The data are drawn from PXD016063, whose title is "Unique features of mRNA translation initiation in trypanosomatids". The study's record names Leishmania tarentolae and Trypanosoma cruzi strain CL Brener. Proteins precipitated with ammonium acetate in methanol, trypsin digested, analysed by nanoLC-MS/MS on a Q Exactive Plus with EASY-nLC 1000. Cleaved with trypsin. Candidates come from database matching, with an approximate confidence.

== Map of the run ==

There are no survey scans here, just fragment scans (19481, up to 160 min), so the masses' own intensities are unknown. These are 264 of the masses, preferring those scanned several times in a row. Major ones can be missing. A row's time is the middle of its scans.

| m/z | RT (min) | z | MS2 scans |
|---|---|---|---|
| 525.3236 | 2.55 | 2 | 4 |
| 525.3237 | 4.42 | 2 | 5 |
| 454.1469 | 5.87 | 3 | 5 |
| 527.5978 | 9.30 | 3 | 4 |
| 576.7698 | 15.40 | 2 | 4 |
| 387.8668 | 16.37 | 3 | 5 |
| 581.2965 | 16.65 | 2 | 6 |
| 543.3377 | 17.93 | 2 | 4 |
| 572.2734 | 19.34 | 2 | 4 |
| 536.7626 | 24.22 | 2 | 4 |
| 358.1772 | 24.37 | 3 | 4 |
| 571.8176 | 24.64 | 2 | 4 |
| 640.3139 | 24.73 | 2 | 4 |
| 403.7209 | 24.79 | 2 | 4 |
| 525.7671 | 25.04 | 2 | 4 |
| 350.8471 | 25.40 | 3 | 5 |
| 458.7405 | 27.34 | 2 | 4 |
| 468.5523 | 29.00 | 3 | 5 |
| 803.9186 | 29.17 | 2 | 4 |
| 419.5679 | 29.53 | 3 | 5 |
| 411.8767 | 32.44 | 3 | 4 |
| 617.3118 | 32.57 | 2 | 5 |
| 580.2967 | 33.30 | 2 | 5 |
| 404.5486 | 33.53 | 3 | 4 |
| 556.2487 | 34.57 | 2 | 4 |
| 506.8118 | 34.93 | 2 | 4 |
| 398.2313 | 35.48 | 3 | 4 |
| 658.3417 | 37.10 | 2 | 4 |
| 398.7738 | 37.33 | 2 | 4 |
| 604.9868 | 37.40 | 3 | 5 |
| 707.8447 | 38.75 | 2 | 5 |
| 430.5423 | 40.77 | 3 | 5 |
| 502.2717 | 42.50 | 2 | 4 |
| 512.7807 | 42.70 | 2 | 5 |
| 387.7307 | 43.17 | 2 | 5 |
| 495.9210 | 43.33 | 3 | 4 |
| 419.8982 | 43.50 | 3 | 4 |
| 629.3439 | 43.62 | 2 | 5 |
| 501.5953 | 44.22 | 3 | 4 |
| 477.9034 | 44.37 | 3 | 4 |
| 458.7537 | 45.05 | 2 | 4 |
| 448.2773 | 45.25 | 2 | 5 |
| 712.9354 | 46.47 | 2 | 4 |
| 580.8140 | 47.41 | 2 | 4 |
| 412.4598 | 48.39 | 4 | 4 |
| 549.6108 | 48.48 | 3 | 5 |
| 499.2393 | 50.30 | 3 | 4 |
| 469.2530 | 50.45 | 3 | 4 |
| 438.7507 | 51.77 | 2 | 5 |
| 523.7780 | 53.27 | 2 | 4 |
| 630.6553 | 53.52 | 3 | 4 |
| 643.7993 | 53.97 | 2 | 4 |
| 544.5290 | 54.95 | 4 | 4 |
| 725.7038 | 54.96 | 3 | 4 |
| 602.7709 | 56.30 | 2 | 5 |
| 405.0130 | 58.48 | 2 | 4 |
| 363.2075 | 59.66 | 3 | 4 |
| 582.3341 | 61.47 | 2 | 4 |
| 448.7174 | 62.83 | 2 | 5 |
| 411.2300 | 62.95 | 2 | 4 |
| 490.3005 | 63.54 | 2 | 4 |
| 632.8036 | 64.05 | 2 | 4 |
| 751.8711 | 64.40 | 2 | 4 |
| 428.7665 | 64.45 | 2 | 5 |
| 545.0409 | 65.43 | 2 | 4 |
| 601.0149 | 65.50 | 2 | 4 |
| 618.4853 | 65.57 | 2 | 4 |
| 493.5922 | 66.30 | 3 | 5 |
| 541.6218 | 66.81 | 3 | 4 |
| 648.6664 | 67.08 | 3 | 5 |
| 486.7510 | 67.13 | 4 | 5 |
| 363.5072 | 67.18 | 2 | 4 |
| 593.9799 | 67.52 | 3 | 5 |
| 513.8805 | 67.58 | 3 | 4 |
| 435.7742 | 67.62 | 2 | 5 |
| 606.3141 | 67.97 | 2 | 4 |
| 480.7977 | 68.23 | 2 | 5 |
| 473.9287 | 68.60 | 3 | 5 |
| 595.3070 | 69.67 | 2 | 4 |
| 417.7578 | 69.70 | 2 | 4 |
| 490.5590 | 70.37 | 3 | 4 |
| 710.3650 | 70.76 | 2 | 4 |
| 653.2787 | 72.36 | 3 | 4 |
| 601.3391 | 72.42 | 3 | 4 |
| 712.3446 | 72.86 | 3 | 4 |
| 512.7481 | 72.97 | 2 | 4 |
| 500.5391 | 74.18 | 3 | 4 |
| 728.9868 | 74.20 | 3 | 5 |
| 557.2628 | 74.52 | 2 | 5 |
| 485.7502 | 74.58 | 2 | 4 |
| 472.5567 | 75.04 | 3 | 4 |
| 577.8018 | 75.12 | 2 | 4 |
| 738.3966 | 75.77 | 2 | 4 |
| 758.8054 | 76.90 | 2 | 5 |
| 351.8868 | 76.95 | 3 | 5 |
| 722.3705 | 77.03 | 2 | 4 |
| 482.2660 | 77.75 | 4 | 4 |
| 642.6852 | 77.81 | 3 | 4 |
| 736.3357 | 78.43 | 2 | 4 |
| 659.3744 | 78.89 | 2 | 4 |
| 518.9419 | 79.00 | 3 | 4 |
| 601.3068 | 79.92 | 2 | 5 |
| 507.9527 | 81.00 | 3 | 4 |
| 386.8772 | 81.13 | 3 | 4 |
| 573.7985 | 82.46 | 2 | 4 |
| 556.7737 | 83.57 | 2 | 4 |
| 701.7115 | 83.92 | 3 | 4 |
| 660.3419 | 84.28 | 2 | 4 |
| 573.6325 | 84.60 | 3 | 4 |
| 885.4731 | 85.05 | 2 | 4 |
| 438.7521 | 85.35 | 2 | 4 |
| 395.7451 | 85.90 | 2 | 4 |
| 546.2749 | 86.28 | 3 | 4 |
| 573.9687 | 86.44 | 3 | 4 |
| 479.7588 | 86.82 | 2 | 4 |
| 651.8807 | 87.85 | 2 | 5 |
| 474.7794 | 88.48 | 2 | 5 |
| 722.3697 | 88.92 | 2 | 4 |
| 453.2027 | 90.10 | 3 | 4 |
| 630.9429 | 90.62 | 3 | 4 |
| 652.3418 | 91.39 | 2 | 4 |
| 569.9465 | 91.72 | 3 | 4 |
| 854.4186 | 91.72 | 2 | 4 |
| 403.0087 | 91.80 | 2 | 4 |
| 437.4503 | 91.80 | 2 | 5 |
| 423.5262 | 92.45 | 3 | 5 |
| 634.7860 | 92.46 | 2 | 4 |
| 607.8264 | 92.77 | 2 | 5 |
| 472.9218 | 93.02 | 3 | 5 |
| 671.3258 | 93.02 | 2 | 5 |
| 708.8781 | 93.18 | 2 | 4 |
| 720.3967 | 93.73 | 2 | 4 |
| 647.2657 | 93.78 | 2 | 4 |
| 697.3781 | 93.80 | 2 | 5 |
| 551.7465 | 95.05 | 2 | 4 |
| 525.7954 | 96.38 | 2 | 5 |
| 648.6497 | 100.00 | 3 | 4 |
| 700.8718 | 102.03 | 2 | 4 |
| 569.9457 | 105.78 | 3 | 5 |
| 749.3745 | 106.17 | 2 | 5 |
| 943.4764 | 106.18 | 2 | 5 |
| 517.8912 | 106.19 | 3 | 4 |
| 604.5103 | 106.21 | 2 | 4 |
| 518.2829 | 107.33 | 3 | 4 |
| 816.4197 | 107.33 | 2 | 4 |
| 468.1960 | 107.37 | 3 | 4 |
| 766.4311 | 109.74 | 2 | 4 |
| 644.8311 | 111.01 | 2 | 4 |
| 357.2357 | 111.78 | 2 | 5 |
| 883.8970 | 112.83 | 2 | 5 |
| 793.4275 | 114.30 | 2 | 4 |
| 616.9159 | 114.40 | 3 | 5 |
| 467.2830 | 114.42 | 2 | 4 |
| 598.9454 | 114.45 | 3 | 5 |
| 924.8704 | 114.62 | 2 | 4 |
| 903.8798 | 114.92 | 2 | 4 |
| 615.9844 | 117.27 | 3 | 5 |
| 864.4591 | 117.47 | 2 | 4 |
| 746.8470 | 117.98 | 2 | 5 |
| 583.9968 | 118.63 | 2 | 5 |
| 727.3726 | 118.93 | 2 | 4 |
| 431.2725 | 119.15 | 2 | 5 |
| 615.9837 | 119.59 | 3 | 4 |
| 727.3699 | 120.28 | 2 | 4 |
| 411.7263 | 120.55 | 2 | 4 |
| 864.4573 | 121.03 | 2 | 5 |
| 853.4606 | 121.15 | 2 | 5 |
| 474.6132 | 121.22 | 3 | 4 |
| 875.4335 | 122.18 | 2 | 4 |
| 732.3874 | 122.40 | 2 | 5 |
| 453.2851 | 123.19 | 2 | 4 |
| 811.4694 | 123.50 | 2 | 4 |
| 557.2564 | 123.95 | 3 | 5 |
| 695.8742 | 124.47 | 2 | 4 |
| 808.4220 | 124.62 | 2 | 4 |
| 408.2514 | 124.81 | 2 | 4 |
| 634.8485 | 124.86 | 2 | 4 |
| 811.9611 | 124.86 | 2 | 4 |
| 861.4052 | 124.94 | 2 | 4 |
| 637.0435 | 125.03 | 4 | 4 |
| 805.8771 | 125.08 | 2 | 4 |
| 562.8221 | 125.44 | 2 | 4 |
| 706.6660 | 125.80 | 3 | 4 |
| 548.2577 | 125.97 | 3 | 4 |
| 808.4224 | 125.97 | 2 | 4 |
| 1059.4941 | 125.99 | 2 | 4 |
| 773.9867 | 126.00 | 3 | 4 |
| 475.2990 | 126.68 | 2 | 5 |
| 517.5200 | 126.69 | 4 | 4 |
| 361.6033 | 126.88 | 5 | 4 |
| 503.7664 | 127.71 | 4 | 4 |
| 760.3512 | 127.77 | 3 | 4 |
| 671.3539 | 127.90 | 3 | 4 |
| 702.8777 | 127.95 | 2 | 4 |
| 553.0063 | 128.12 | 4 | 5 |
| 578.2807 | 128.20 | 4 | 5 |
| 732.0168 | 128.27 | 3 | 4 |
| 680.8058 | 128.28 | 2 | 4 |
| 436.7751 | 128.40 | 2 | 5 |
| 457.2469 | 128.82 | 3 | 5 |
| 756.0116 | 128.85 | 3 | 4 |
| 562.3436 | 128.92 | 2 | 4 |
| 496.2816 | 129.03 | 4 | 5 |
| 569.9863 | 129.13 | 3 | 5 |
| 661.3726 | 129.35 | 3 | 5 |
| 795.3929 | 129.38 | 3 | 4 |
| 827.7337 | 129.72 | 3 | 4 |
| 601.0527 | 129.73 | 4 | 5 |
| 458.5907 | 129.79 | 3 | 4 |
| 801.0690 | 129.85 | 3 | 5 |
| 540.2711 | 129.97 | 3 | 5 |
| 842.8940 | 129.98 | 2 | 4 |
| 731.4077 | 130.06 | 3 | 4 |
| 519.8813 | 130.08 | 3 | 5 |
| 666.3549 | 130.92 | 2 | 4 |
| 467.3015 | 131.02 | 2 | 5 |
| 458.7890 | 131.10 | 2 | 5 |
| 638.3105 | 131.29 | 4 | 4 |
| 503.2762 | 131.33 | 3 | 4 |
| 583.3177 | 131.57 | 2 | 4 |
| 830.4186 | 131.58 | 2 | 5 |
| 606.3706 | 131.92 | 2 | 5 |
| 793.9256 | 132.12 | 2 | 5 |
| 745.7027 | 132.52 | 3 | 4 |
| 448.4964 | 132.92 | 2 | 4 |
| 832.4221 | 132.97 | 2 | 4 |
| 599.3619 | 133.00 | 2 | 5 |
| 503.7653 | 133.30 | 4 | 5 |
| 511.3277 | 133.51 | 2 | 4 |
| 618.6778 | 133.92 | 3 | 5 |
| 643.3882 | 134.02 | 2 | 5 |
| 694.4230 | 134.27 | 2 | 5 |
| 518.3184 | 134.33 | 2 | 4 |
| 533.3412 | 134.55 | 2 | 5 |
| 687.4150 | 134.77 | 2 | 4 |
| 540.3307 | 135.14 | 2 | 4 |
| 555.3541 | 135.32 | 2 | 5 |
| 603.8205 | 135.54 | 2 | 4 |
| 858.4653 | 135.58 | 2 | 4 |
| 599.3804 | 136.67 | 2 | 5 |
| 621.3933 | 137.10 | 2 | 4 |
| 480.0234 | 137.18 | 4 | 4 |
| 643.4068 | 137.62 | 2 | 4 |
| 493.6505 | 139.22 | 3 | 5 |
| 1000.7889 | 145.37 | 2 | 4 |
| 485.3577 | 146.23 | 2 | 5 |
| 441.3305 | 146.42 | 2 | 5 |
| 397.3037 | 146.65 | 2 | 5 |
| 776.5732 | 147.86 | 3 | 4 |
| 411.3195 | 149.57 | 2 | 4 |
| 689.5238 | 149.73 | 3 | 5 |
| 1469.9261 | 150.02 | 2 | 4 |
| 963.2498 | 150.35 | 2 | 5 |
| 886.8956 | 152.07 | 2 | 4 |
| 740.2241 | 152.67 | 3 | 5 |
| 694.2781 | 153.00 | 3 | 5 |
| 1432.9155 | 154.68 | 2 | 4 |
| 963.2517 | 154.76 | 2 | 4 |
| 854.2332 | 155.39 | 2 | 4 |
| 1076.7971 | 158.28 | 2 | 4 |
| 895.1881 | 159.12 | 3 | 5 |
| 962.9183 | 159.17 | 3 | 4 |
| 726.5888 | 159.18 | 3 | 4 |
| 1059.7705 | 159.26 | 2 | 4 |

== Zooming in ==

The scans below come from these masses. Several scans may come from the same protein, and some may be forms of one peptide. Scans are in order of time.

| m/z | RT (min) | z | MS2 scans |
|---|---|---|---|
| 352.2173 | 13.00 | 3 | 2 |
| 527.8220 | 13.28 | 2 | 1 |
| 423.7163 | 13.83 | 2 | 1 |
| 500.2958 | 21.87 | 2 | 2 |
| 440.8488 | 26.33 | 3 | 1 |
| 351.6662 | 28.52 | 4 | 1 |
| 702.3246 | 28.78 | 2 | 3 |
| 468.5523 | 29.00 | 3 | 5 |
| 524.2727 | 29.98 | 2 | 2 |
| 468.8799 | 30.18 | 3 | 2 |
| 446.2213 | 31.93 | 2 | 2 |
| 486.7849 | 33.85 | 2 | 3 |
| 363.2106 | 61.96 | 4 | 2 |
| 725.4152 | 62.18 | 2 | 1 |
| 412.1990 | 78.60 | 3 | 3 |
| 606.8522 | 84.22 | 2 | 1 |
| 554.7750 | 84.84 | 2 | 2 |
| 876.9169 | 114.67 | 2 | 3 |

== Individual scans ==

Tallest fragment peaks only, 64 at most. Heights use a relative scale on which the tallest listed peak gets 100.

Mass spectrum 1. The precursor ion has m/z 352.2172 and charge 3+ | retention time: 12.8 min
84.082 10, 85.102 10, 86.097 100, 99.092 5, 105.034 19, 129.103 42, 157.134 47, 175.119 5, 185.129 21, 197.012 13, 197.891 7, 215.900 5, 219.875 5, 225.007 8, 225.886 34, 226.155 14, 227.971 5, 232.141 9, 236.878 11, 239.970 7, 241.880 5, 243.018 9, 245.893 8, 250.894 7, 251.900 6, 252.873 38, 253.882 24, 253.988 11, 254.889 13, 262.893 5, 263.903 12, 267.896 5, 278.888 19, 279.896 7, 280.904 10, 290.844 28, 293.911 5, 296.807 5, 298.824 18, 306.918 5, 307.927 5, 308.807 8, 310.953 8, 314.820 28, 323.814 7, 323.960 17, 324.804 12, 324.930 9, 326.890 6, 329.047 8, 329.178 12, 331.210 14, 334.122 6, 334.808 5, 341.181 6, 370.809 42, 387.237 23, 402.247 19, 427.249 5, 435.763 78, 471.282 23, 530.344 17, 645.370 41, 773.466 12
Peak labels: y1 = 175.119; y2 = 232.141; y3 = 331.210; y4 = 402.247; y5 = 530.344; y6 = 645.370; y7 = 773.466; y7^2 = 387.237; y8^2 = 435.763; y8^3 = 290.844; y9^2 = 471.282; b2 = 185.129; y8-NH3^2 = 427.249; a2 = 157.134; int PK = 226.155; int PKD = 341.181; K-NH3 immonium = 84.082; L/I immonium = 86.097
Possible identities:
1. LAPKDKAVGR - 0.99
Source protein: 40S ribosomal protein S26 (Tc00.1047053503801.20, Q4CYE4, Trypanosoma cruzi)

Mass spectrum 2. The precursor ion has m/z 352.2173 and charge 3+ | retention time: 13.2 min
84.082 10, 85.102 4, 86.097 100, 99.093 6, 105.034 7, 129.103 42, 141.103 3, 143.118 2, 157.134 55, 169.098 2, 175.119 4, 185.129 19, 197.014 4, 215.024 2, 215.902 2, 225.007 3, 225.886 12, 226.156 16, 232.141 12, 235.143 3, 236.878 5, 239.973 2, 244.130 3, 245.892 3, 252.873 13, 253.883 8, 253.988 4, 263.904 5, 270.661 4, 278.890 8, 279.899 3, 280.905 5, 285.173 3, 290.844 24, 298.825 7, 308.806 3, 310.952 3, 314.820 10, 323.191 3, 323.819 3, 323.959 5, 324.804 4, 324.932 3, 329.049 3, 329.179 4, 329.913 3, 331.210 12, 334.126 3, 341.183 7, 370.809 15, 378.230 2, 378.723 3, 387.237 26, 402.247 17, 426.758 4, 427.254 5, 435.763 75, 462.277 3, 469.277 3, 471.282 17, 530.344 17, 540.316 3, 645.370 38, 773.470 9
Same precursor as scan 1 and at about the same time. Recurring here: that scan's y4, y5, y6, y7, y7^2, y8^2, y8^3 and y9^2.
Peak labels: y1 = 175.119; y2 = 232.141; y3 = 331.210; y4 = 402.247; y5 = 530.344; y6 = 645.370; y6^2 = 323.191; y7 = 773.470; y7^2 = 387.237; y8^2 = 435.763; y8^3 = 290.844; y9^2 = 471.282; b2 = 185.129; y7-H2O^2 = 378.230; y7-NH3^2 = 378.723; y8-H2O^2 = 426.758; y8-NH3^2 = 427.254; y9-H2O^2 = 462.277; a2 = 157.134; int AP-CO = 141.103; int AP = 169.098; int PK = 226.156; int KD = 244.130; int PKD = 341.183; int PKDK = 469.277; int PKDKA = 540.316; K-NH3 immonium = 84.082; L/I immonium = 86.097
Possible identities:
1. LAPKDKAVGR - 0.99
Source protein: 40S ribosomal protein S26 (Tc00.1047053503801.20, Q4CYE4, Trypanosoma cruzi)

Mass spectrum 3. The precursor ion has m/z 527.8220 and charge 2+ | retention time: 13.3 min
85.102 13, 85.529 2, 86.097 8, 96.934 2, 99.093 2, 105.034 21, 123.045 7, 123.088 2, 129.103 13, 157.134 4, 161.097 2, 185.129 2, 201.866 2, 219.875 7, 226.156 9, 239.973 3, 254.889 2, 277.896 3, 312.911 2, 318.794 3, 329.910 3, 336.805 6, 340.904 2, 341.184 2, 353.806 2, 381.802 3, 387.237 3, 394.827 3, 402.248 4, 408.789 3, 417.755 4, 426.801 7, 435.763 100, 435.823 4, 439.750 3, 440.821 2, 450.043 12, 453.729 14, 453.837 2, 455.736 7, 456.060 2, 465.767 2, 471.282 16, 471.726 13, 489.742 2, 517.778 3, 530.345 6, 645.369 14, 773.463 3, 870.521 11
Same neutral mass as scan 1, at another charge and at about the same time. Shared peaks include that scan's b2, y4, y5, y6, y7, y7^2, y8^2 and y9^2.
Peak labels: y4 = 402.248; y5 = 530.345; y6 = 645.369; y7 = 773.463; y7^2 = 387.237; y8 = 870.521; y8^2 = 435.763; y9^2 = 471.282; b2 = 185.129; a2 = 157.134; int PK = 226.156; int PKD = 341.184; L/I immonium = 86.097
Possible identities:
1. LAPKDKAVGR - 0.99
Source protein: 40S ribosomal protein S26 (Tc00.1047053503801.20, Q4CYE4, Trypanosoma cruzi)

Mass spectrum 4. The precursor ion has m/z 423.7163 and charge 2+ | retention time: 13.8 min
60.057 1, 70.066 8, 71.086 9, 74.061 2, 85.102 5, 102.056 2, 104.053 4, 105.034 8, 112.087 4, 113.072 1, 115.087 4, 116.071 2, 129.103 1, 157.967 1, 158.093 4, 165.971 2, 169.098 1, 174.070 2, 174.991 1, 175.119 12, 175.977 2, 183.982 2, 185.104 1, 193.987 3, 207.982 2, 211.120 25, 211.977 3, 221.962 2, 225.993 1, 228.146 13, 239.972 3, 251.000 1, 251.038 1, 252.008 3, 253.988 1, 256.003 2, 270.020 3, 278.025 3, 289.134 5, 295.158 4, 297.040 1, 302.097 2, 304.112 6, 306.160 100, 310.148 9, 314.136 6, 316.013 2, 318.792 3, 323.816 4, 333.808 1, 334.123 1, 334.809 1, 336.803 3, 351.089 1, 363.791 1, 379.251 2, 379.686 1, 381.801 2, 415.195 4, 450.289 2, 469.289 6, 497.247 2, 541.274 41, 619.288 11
Peak labels: y1 = 175.119; y2 = 306.160; y5 = 619.288; y5^2 = 310.148; b2 = 228.146; b5 = 541.274; y1-NH3 = 158.093; y2-NH3 = 289.134; y6-NH3^2 = 379.686; b2-NH3 = 211.120; int PTD = 314.136; P immonium = 70.066; T immonium = 74.061; M immonium = 104.053; R-NH3 immonium = 112.087
Possible identities:
1. ARPTDMR - 0.50
Source protein: 40S ribosomal protein S26 (Tc00.1047053503801.20, Q4CYE4, Trypanosoma cruzi), if the peptide is right

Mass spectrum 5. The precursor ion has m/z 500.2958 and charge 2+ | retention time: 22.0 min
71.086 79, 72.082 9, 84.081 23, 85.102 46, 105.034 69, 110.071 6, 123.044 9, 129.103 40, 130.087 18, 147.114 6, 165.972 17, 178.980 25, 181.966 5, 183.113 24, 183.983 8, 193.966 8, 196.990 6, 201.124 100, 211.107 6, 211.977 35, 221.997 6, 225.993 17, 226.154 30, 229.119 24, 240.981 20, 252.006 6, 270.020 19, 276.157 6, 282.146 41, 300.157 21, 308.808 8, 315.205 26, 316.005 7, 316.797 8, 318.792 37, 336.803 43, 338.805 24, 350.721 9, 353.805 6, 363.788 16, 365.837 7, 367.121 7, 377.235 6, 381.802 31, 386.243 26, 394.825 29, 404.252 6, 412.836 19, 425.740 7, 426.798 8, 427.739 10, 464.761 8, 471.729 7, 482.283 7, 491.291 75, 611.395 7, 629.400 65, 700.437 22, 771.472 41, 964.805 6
Peak labels: no assignments
Possible identities: no peptide assigned

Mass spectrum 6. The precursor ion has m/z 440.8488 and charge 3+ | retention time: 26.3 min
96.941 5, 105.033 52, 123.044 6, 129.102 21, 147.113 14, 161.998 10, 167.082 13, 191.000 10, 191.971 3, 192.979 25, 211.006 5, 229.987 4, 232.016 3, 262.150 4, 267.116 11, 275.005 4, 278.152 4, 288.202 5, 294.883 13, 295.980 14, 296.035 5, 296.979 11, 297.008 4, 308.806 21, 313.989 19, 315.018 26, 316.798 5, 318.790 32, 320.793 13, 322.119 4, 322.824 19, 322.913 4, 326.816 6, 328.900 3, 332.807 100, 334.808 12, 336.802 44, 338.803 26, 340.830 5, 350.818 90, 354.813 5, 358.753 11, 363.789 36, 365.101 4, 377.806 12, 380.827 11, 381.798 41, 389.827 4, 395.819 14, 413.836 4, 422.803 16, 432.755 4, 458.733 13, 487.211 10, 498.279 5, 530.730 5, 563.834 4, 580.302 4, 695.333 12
Peak labels: y2 = 262.150; y4 = 498.279; y8^2 = 487.211; y9^2 = 530.730
Possible identities:
1. EMSGC(cam)EEHVSR - 0.55
Source protein: Spliced leader RNA PSE-promoter transcription factor, putative (Tc00.1047053508209.60, Q4DFB5, Trypanosoma cruzi), if the peptide is right

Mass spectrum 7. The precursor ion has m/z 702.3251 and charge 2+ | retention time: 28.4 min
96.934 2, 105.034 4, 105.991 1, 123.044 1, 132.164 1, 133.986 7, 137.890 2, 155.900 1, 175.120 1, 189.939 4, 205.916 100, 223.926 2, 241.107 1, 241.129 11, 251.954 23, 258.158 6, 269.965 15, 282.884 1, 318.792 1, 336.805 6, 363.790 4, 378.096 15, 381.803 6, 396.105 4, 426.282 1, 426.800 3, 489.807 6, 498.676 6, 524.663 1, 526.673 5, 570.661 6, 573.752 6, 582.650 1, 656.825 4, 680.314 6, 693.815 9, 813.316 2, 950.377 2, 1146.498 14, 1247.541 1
Peak labels: y1 = 175.120; y6 = 813.316; y7 = 950.377; y9 = 1146.498; y9^2 = 573.752; b2 = 258.158; b2-NH3 = 241.129; precursor-NH3^2 = 693.815
Possible identities:
1. TRPVHC(cam)FNC(cam)GR - 0.90
Source protein: 40S ribosomal protein S26 (Tc00.1047053503801.20, Q4CYE4, Trypanosoma cruzi)

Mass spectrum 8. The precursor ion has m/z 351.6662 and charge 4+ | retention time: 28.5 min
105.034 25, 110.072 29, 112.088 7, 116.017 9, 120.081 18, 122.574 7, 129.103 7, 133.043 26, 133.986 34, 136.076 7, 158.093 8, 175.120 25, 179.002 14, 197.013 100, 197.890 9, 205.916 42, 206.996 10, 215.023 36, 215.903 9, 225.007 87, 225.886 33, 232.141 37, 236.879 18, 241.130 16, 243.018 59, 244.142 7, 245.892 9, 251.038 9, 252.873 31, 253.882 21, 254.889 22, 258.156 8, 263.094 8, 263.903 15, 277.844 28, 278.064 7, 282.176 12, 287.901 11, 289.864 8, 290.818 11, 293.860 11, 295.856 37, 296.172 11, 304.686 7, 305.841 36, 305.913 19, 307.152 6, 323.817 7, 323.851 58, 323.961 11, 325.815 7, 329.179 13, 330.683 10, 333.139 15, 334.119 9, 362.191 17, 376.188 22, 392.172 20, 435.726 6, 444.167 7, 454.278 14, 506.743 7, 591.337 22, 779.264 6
Peak labels: y1 = 175.120; y2 = 232.141; y3 = 392.172; b2 = 258.156; b4 = 454.278; b5 = 591.337; b5^2 = 296.172; b6^2 = 376.188; b8^2 = 506.743; y1-NH3 = 158.093; b2-NH3 = 241.130; H immonium = 110.072; R-NH3 immonium = 112.088; F immonium = 120.081; C(cam) immonium = 133.043
Possible identities:
1. TRPVHC(cam)FNC(cam)GR - 0.99
Source protein: 40S ribosomal protein S26 (Tc00.1047053503801.20, Q4CYE4, Trypanosoma cruzi)

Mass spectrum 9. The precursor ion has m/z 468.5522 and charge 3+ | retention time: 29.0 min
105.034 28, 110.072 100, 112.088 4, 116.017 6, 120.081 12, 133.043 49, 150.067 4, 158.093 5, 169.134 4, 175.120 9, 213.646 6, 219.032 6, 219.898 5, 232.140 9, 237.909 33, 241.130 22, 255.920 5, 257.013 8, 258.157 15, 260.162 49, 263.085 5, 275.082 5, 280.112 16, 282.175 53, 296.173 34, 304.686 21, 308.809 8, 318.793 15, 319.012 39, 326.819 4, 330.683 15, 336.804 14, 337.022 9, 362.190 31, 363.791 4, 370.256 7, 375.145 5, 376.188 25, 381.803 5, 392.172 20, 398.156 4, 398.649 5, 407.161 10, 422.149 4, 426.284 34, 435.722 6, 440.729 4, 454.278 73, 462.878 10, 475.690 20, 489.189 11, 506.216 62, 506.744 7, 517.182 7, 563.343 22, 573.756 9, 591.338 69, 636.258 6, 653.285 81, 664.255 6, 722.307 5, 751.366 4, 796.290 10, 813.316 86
The same neutral mass as scan 7, at another charge. Recurring here: scan 7's b2, y1, y6 and y9^2.
Peak labels: y1 = 175.120; y2 = 232.140; y3 = 392.172; y4 = 506.216; y5 = 653.285; y6 = 813.316; y6^2 = 407.161; y7^2 = 475.690; y9^2 = 573.756; b2 = 258.157; b4 = 454.278; b5 = 591.338; b5^2 = 296.173; b6 = 751.366; b6^2 = 376.188; b8^2 = 506.744; y1-NH3 = 158.093; y3-NH3 = 375.145; y4-NH3 = 489.189; y5-NH3 = 636.258; y6-NH3 = 796.290; y6-NH3^2 = 398.649; b2-NH3 = 241.130; a4 = 426.284; a5 = 563.343; precursor-NH3^3 = 462.878; int NC(cam) = 275.082; int C(cam)FN = 422.149; H immonium = 110.072; R-NH3 immonium = 112.088; F immonium = 120.081; C(cam) immonium = 133.043
Possible identities:
1. TRPVHC(cam)FNC(cam)GR - 0.99
Source protein: 40S ribosomal protein S26 (Tc00.1047053503801.20, Q4CYE4, Trypanosoma cruzi)

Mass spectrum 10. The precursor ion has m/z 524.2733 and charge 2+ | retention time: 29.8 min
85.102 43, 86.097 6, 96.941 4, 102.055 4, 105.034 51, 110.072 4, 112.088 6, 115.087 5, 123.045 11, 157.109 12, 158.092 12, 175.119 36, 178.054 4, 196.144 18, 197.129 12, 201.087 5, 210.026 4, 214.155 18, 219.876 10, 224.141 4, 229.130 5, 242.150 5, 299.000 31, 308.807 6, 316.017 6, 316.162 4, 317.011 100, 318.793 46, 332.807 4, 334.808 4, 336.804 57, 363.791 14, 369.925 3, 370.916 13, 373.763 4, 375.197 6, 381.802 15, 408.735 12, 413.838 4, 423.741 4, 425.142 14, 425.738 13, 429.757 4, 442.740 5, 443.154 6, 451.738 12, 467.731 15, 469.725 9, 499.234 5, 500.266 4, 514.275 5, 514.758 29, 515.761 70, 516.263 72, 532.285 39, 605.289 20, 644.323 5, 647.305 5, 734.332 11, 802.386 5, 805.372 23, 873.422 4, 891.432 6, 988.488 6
Peak labels: y1 = 175.119; y5 = 532.285; y6 = 647.305; y8 = 891.432; b4 = 516.263; b5 = 644.323; b7 = 802.386; b8 = 873.422; y1-H2O = 157.109; y1-NH3 = 158.092; y2-NH3 = 229.130; y3-NH3 = 316.162; y5-H2O = 514.275; b4-NH3 = 499.234; precursor-NH3^2 = 515.761; L/I immonium = 86.097; R-NH3 immonium = 112.088
Possible identities:
1. RMLDQASAR - 0.99
Source protein: 40S ribosomal protein S26 (Tc00.1047053503801.20, Q4CYE4, Trypanosoma cruzi)

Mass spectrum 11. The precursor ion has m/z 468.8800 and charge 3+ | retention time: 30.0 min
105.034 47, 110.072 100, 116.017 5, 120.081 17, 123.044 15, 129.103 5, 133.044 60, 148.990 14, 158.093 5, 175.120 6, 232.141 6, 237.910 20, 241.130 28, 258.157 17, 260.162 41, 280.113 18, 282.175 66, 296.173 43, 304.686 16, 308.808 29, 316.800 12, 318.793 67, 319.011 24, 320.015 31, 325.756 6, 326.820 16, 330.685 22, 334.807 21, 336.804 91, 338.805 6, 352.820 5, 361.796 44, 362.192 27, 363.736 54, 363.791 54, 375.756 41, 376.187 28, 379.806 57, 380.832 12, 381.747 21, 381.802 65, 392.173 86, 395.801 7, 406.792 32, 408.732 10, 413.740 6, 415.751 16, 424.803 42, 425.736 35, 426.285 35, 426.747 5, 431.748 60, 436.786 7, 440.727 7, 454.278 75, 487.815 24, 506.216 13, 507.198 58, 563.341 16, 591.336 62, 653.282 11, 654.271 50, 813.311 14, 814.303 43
Compared with scan 8, the neutral mass is about 0.98 Da heavier. Shared peaks include that scan's b2, b4, b5, b5^2, b6^2, y1, y2 and y3.
Peak labels: y1 = 175.120; y2 = 232.141; y3 = 392.173; y4 = 507.198; y5 = 654.271; y6 = 814.303; b2 = 258.157; b4 = 454.278; b5 = 591.336; b5^2 = 296.173; b6^2 = 376.187; y1-NH3 = 158.093; b2-NH3 = 241.130; a4 = 426.285; a5 = 563.341; H immonium = 110.072; F immonium = 120.081; C(cam) immonium = 133.044
Possible identities:
1. TRPVHC(cam)FN(deam)C(cam)GR - 0.98
Source protein: 40S ribosomal protein S26 (Tc00.1047053503801.20, Q4CYE4, Trypanosoma cruzi)

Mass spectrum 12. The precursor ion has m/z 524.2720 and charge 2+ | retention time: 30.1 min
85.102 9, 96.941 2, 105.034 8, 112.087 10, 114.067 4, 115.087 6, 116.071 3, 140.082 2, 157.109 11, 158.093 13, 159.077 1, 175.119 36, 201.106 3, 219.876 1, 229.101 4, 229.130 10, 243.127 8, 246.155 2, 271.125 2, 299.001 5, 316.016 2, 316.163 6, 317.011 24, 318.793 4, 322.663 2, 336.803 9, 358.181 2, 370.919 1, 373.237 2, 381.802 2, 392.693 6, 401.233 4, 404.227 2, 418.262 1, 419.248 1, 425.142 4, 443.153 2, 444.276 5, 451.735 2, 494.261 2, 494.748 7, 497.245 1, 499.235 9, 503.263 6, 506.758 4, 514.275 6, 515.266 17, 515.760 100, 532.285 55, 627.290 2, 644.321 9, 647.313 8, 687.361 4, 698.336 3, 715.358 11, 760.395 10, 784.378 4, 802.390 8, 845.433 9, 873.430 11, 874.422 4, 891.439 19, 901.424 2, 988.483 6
Same precursor as scan 10 and at about the same time. Recurring here: scan 10's b5, b7, b8, y1, y5, y6 and y8.
Peak labels: y1 = 175.119; y2 = 246.155; y4 = 404.227; y5 = 532.285; y6 = 647.313; y7 = 760.395; y8 = 891.439; b3 = 401.233; b5 = 644.321; b5^2 = 322.663; b6 = 715.358; b6^2 = 358.181; b7 = 802.390; b8 = 873.430; y1-H2O = 157.109; y1-NH3 = 158.093; y2-NH3 = 229.130; y3-NH3 = 316.163; y5-H2O = 514.275; b2-NH3 = 271.125; b4-NH3 = 499.235; b5-NH3 = 627.290; b6-NH3 = 698.336; b7-H2O = 784.378; b7-H2O^2 = 392.693; a3 = 373.237; a6 = 687.361; a8 = 845.433; precursor-H2O^2 = 515.266; precursor-NH3^2 = 515.760; int AS = 159.077; R-NH3 immonium = 112.087
Possible identities:
1. RMLDQASAR - 0.99
Source protein: 40S ribosomal protein S26 (Tc00.1047053503801.20, Q4CYE4, Trypanosoma cruzi)

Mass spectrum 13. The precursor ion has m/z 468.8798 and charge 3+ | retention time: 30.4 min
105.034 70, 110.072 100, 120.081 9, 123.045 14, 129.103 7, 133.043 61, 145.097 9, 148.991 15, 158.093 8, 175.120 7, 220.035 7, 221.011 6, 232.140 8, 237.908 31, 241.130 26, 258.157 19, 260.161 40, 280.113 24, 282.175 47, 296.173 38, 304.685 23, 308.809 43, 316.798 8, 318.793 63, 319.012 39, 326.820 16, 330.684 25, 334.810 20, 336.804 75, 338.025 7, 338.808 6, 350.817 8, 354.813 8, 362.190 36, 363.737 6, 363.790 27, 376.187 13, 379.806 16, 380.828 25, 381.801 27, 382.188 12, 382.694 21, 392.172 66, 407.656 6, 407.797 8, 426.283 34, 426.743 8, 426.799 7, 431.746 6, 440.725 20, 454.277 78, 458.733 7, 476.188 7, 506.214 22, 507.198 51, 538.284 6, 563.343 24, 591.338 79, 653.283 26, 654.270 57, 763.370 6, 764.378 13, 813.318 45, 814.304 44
The same precursor as scan 11 and at about the same time. The peaks in common include scan 11's b5^2, b6^2, y1, y2, y3, y4, y5 and y6.
Peak labels: y1 = 175.120; y2 = 232.140; y3 = 392.172; y4 = 507.198; y5 = 654.270; y6 = 814.304; y6^2 = 407.656; y7^2 = 476.188; y8^3 = 350.817; b2 = 258.157; b4 = 454.277; b5 = 591.338; b5^2 = 296.173; b6^2 = 376.187; y1-NH3 = 158.093; b2-NH3 = 241.130; a4 = 426.283; a5 = 563.343; H immonium = 110.072; F immonium = 120.081; C(cam) immonium = 133.043
Possible identities:
1. TRPVHC(cam)FN(deam)C(cam)GR - 0.98
Source protein: 40S ribosomal protein S26 (Tc00.1047053503801.20, Q4CYE4, Trypanosoma cruzi)

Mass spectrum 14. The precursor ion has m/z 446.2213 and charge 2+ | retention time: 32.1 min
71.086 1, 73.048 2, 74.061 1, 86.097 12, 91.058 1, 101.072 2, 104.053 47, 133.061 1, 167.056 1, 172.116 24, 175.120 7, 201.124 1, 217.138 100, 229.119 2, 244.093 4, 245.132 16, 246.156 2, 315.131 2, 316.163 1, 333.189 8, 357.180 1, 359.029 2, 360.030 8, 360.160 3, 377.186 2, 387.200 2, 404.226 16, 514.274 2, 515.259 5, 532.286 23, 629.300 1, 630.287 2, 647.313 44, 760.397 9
Compared with scan 12, this peptide measures about 156.10 Da lighter. Recurring here: scan 12's y1, y2, y4, y5, y6 and y7. Shifted by that mass: scan 12's b3 to 245.132 (b2 here).
Peak labels: y1 = 175.120; y2 = 246.156; y3 = 333.189; y4 = 404.226; y5 = 532.286; y6 = 647.313; y7 = 760.397; b2 = 245.132; b3 = 360.160; y3-NH3 = 316.163; y4-NH3 = 387.200; y5-H2O = 514.274; y5-NH3 = 515.259; y6-H2O = 629.300; y6-NH3 = 630.287; a2 = 217.138; int LD-CO = 201.124; int LD = 229.119; int DQ = 244.093; int DQA = 315.131; int LDQ = 357.180; L/I immonium = 86.097; Q immonium = 101.072; M immonium = 104.053
Possible identities:
1. MLDQASAR - 0.99
Source protein: 40S ribosomal protein S26 (Tc00.1047053503801.20, Q4CYE4, Trypanosoma cruzi)

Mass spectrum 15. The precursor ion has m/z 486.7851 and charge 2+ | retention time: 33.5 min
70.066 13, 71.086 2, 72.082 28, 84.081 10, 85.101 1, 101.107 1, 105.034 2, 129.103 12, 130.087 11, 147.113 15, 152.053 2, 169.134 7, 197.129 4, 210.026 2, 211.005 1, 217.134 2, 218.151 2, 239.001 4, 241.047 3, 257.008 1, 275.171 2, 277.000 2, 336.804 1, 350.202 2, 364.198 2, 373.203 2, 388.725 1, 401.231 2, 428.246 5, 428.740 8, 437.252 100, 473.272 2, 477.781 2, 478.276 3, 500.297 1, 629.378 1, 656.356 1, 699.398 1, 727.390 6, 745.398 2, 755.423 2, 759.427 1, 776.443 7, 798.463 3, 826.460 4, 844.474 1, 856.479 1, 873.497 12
Peak labels: y1 = 147.113; y2 = 218.151; y3 = 275.171; y5 = 473.272; y6 = 629.378; y7 = 776.443; y7^2 = 388.725; y8 = 873.497; y8^2 = 437.252; b2 = 197.129; b4 = 500.297; b7 = 755.423; b8 = 826.460; y1-H2O = 129.103; y1-NH3 = 130.087; y8-H2O^2 = 428.246; y8-NH3^2 = 428.740; a2 = 169.134; a8 = 798.463; precursor-H2O^2 = 477.781; precursor-NH3^2 = 478.276; int PFR = 401.231; int PFRPTG = 656.356; P immonium = 70.066; V immonium = 72.082; K-NH3 immonium = 84.081; K immonium = 101.107
Possible identities:
1. VPFRPTGAK - 0.99
Source protein: 40S ribosomal protein S26 (Tc00.1047053503801.20, Q4CYE4, Trypanosoma cruzi)

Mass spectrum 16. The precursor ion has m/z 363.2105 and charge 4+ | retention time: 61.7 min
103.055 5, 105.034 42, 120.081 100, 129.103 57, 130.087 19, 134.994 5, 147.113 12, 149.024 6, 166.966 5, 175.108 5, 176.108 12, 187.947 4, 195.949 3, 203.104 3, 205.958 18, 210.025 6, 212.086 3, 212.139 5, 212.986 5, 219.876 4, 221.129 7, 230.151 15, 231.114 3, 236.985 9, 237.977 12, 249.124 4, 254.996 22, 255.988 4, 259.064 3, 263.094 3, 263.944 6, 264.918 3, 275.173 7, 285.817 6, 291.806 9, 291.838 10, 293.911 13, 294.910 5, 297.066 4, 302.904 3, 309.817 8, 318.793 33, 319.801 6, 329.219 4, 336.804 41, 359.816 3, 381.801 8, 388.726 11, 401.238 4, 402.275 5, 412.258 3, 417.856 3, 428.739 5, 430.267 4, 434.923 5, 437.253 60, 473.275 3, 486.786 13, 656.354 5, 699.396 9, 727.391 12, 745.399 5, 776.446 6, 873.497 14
Compared with scan 15, this peptide measures about 477.26 Da heavier. Shared peaks include that scan's y1, y3, y5, y7, y7^2, y8 and y8^2.
Peak labels: y1 = 147.113; y3 = 275.173; y5 = 473.275; y7 = 776.446; y7^2 = 388.726; y8 = 873.497; y8^2 = 437.253; y8^3 = 291.838; y9^2 = 486.786; y11^3 = 401.238; y12^3 = 434.923; b2 = 249.124; y1-H2O = 129.103; y1-NH3 = 130.087; y8-NH3^2 = 428.739; b2-H2O = 231.114; a2 = 221.129; int TKV = 329.219; int TTKV = 430.267; int PFRPTG = 656.354; F immonium = 120.081
Possible identities:
1. FTTKVPFRPTGAK - 0.99
Source protein: 40S ribosomal protein S26 (Tc00.1047053503801.20, Q4CYE4, Trypanosoma cruzi)

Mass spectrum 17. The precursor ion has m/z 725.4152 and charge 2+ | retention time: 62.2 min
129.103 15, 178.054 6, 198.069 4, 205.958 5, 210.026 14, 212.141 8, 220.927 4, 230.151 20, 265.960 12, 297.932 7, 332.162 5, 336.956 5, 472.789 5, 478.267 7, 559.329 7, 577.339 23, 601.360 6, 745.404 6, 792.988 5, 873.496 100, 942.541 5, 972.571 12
Peak labels: y8 = 873.496; y9 = 972.571; y11^2 = 601.360; b4 = 478.267; b5 = 577.339; y1-H2O = 129.103; b3-H2O = 332.162; b5-H2O = 559.329; int TK-H2O = 212.141; int TK = 230.151
Possible identities:
1. FTTKVPFRPTGAK - 0.90
Source protein: 40S ribosomal protein S26 (Tc00.1047053503801.20, Q4CYE4, Trypanosoma cruzi)

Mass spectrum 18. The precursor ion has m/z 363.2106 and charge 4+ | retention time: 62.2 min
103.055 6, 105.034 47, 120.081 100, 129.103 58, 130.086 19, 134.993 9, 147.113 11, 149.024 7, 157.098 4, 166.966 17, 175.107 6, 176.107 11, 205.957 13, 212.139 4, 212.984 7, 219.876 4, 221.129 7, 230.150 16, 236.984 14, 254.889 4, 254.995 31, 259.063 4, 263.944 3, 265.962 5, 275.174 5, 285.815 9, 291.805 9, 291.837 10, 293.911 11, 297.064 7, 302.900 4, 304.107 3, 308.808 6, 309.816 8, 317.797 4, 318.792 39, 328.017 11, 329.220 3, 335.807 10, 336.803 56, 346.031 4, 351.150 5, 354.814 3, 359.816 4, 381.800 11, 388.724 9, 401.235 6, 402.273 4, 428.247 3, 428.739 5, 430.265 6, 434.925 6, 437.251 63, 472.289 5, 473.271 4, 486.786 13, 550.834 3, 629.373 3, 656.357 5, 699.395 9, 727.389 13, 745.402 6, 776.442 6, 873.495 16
The same precursor as scan 16 and at about the same time. Shared peaks include that scan's y5, y7, y7^2, y8, y8^2, y8^3, y9^2 and y12^3.
Peak labels: y1 = 147.113; y3 = 275.174; y5 = 473.271; y6 = 629.373; y7 = 776.442; y7^2 = 388.724; y8 = 873.495; y8^2 = 437.251; y8^3 = 291.837; y9^2 = 486.786; y10^2 = 550.834; y12^3 = 434.925; y1-H2O = 129.103; y1-NH3 = 130.086; y8-H2O^2 = 428.247; y8-NH3^2 = 428.739; a2 = 221.129; int TKV = 329.220; int TTKV = 430.265; int KVPF = 472.289; int PFRPTG = 656.357; F immonium = 120.081
Possible identities:
1. FTTKVPFRPTGAK - 0.99
Source protein: 40S ribosomal protein S26 (Tc00.1047053503801.20, Q4CYE4, Trypanosoma cruzi)

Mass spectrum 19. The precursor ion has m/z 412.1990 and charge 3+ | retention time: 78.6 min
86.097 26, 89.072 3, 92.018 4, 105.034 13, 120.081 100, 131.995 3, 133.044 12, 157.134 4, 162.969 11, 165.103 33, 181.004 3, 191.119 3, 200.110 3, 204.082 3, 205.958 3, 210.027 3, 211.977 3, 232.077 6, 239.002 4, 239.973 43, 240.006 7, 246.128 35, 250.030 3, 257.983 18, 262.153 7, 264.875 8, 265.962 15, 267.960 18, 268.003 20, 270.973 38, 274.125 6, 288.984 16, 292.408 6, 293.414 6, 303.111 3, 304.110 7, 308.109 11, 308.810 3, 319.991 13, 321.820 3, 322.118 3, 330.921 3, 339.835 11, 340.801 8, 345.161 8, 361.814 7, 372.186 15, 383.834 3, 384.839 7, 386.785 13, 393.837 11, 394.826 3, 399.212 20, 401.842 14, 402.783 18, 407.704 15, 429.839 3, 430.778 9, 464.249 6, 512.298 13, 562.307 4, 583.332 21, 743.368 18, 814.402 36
Peak labels: y2 = 262.153; y3 = 399.212; y3^2 = 200.110; y4 = 512.298; y5 = 583.332; y6 = 743.368; y6^2 = 372.186; y7 = 814.402; y7^2 = 407.704; y8^2 = 464.249; b2 = 308.109; int C(cam)IA = 345.161; L/I immonium = 86.097; F immonium = 120.081; C(cam) immonium = 133.044
Possible identities:
1. FC(cam)IAC(cam)AIHSR - 0.99
Source protein: 40S ribosomal protein S26 (Tc00.1047053503801.20, Q4CYE4, Trypanosoma cruzi)

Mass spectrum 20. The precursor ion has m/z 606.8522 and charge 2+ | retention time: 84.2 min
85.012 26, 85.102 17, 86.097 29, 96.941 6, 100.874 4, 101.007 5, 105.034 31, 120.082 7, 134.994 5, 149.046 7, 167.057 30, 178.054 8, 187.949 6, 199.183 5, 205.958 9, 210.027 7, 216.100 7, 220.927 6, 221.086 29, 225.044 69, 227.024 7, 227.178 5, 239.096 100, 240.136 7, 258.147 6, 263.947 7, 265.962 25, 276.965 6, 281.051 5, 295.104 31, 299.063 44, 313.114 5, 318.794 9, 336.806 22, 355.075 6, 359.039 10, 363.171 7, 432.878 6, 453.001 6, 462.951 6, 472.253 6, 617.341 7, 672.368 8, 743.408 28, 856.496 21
Peak labels: y4 = 472.253; y6 = 672.368; y7 = 743.408; y8 = 856.496; b3 = 258.147; b3-H2O = 240.136; L/I immonium = 86.097
Possible identities:
1. GSIVLATVPAER - 0.90
Source protein: Spliced leader RNA PSE-promoter transcription factor, putative (Tc00.1047053508209.60, Q4DFB5, Trypanosoma cruzi)

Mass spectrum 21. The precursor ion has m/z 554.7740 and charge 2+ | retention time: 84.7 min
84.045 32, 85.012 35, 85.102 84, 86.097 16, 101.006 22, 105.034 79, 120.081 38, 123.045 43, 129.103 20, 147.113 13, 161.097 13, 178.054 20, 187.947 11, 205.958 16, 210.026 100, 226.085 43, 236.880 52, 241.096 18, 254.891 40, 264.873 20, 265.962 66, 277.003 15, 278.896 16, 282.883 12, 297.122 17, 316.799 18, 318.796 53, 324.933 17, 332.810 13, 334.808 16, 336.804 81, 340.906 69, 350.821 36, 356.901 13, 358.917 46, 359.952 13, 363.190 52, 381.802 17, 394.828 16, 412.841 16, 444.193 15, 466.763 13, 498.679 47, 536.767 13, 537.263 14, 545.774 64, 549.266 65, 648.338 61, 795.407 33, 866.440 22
Peak labels: y1 = 147.113; y3 = 363.190; y4 = 549.266; y5 = 648.338; y6 = 795.407; y7 = 866.440; y1-H2O = 129.103; b2-NH3 = 226.085; b3-NH3 = 297.122; b4-NH3 = 444.193; precursor-H2O^2 = 545.774; E-H2O immonium = 84.045; F immonium = 120.081
Possible identities:
1. QNAFVWSEK - 0.99
Source protein: Uncharacterized protein (Tc00.1047053510603.150, Q4DLZ1, Trypanosoma cruzi)

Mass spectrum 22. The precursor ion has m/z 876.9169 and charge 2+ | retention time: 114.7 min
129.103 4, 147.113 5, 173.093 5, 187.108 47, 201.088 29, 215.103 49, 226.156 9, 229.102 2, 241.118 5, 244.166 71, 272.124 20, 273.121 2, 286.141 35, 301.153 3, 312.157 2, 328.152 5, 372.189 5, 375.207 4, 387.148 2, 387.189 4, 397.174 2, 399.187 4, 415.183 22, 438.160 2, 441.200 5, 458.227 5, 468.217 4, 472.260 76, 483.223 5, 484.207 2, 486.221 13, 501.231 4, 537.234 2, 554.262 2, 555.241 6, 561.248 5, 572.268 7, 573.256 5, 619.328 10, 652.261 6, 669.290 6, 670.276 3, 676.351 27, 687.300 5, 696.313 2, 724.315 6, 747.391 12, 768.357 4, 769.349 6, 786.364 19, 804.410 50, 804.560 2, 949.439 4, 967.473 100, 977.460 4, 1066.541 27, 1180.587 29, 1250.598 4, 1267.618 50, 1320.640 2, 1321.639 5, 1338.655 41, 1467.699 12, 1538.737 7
Peak labels: y1 = 147.113; y2 = 244.166; y3 = 375.207; y4 = 472.260; y5 = 619.328; y6 = 676.351; y7 = 747.391; y8 = 804.410; y9 = 967.473; y10 = 1066.541; y11 = 1180.587; y12 = 1267.618; y13 = 1338.655; y14 = 1467.699; y15 = 1538.737; b2 = 215.103; b3 = 286.141; b4 = 415.183; b5 = 486.221; b6 = 573.256; b7 = 687.300; b8 = 786.364; y1-H2O = 129.103; y2-H2O = 226.156; y12-NH3 = 1250.598; y13-H2O = 1320.640; y13-NH3 = 1321.639; b4-H2O = 397.174; b6-H2O = 555.241; b7-H2O = 669.290; b7-NH3 = 670.276; b8-H2O = 768.357; a2 = 187.108; a4 = 387.189; a5 = 458.227; int AE-CO = 173.093; int AE = 201.088; int PM = 229.102; int AEA = 272.124; int ASN = 273.121; int SNV = 301.153; int ASNV = 372.189
Possible identities:
1. DVAEASNVYGAGFPMPK - 0.99
Source protein: 40S ribosomal protein S26 (Tc00.1047053503801.20, Q4CYE4, Trypanosoma cruzi)

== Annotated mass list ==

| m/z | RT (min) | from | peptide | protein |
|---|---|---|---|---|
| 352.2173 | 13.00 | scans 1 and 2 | LAPKDKAVGR | 40S ribosomal protein S26 (Q4CYE4) |
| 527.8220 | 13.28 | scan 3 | LAPKDKAVGR | 40S ribosomal protein S26 (Q4CYE4) |
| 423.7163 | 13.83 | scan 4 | ARPTDMR (only a guess) | 40S ribosomal protein S26 (Q4CYE4), if the peptide is right |
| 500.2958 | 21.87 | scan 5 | not assigned | - |
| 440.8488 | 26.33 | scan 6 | EMSGC(cam)EEHVSR (uncertain) | Spliced leader RNA PSE-promoter transcription factor, putative (Q4DFB5), if the peptide is right |
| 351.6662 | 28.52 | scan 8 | TRPVHC(cam)FNC(cam)GR | 40S ribosomal protein S26 (Q4CYE4) |
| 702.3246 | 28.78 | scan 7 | TRPVHC(cam)FNC(cam)GR | 40S ribosomal protein S26 (Q4CYE4) |
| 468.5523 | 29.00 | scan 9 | TRPVHC(cam)FNC(cam)GR | 40S ribosomal protein S26 (Q4CYE4) |
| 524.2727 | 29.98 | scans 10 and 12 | RMLDQASAR | 40S ribosomal protein S26 (Q4CYE4) |
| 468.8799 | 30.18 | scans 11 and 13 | TRPVHC(cam)FN(deam)C(cam)GR | 40S ribosomal protein S26 (Q4CYE4) |
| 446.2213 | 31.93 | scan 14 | MLDQASAR | 40S ribosomal protein S26 (Q4CYE4) |
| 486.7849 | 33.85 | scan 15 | VPFRPTGAK | 40S ribosomal protein S26 (Q4CYE4) |
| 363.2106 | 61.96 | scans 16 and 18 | FTTKVPFRPTGAK | 40S ribosomal protein S26 (Q4CYE4) |
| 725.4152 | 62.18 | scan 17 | FTTKVPFRPTGAK | 40S ribosomal protein S26 (Q4CYE4) |
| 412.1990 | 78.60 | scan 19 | FC(cam)IAC(cam)AIHSR | 40S ribosomal protein S26 (Q4CYE4) |
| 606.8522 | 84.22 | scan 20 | GSIVLATVPAER | Spliced leader RNA PSE-promoter transcription factor, putative (Q4DFB5) |
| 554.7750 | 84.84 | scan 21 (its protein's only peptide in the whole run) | QNAFVWSEK | Uncharacterized protein (Q4DLZ1) (rests on one peptide) |
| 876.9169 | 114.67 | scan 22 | DVAEASNVYGAGFPMPK | 40S ribosomal protein S26 (Q4CYE4) |

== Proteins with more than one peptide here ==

- Scans 1, 2, 3, 7, 8, 9, 10, 11, 12, 13, 14, 15, 16, 17, 18, 19 and 22: 8 peptides of 40S ribosomal protein S26 (Tc00.1047053503801.20, Q4CYE4, Trypanosoma cruzi). These scans cover residues 20-40, 45-70, 77-86 and 100-112 of its 112 residues. Scan 4 may belong here too.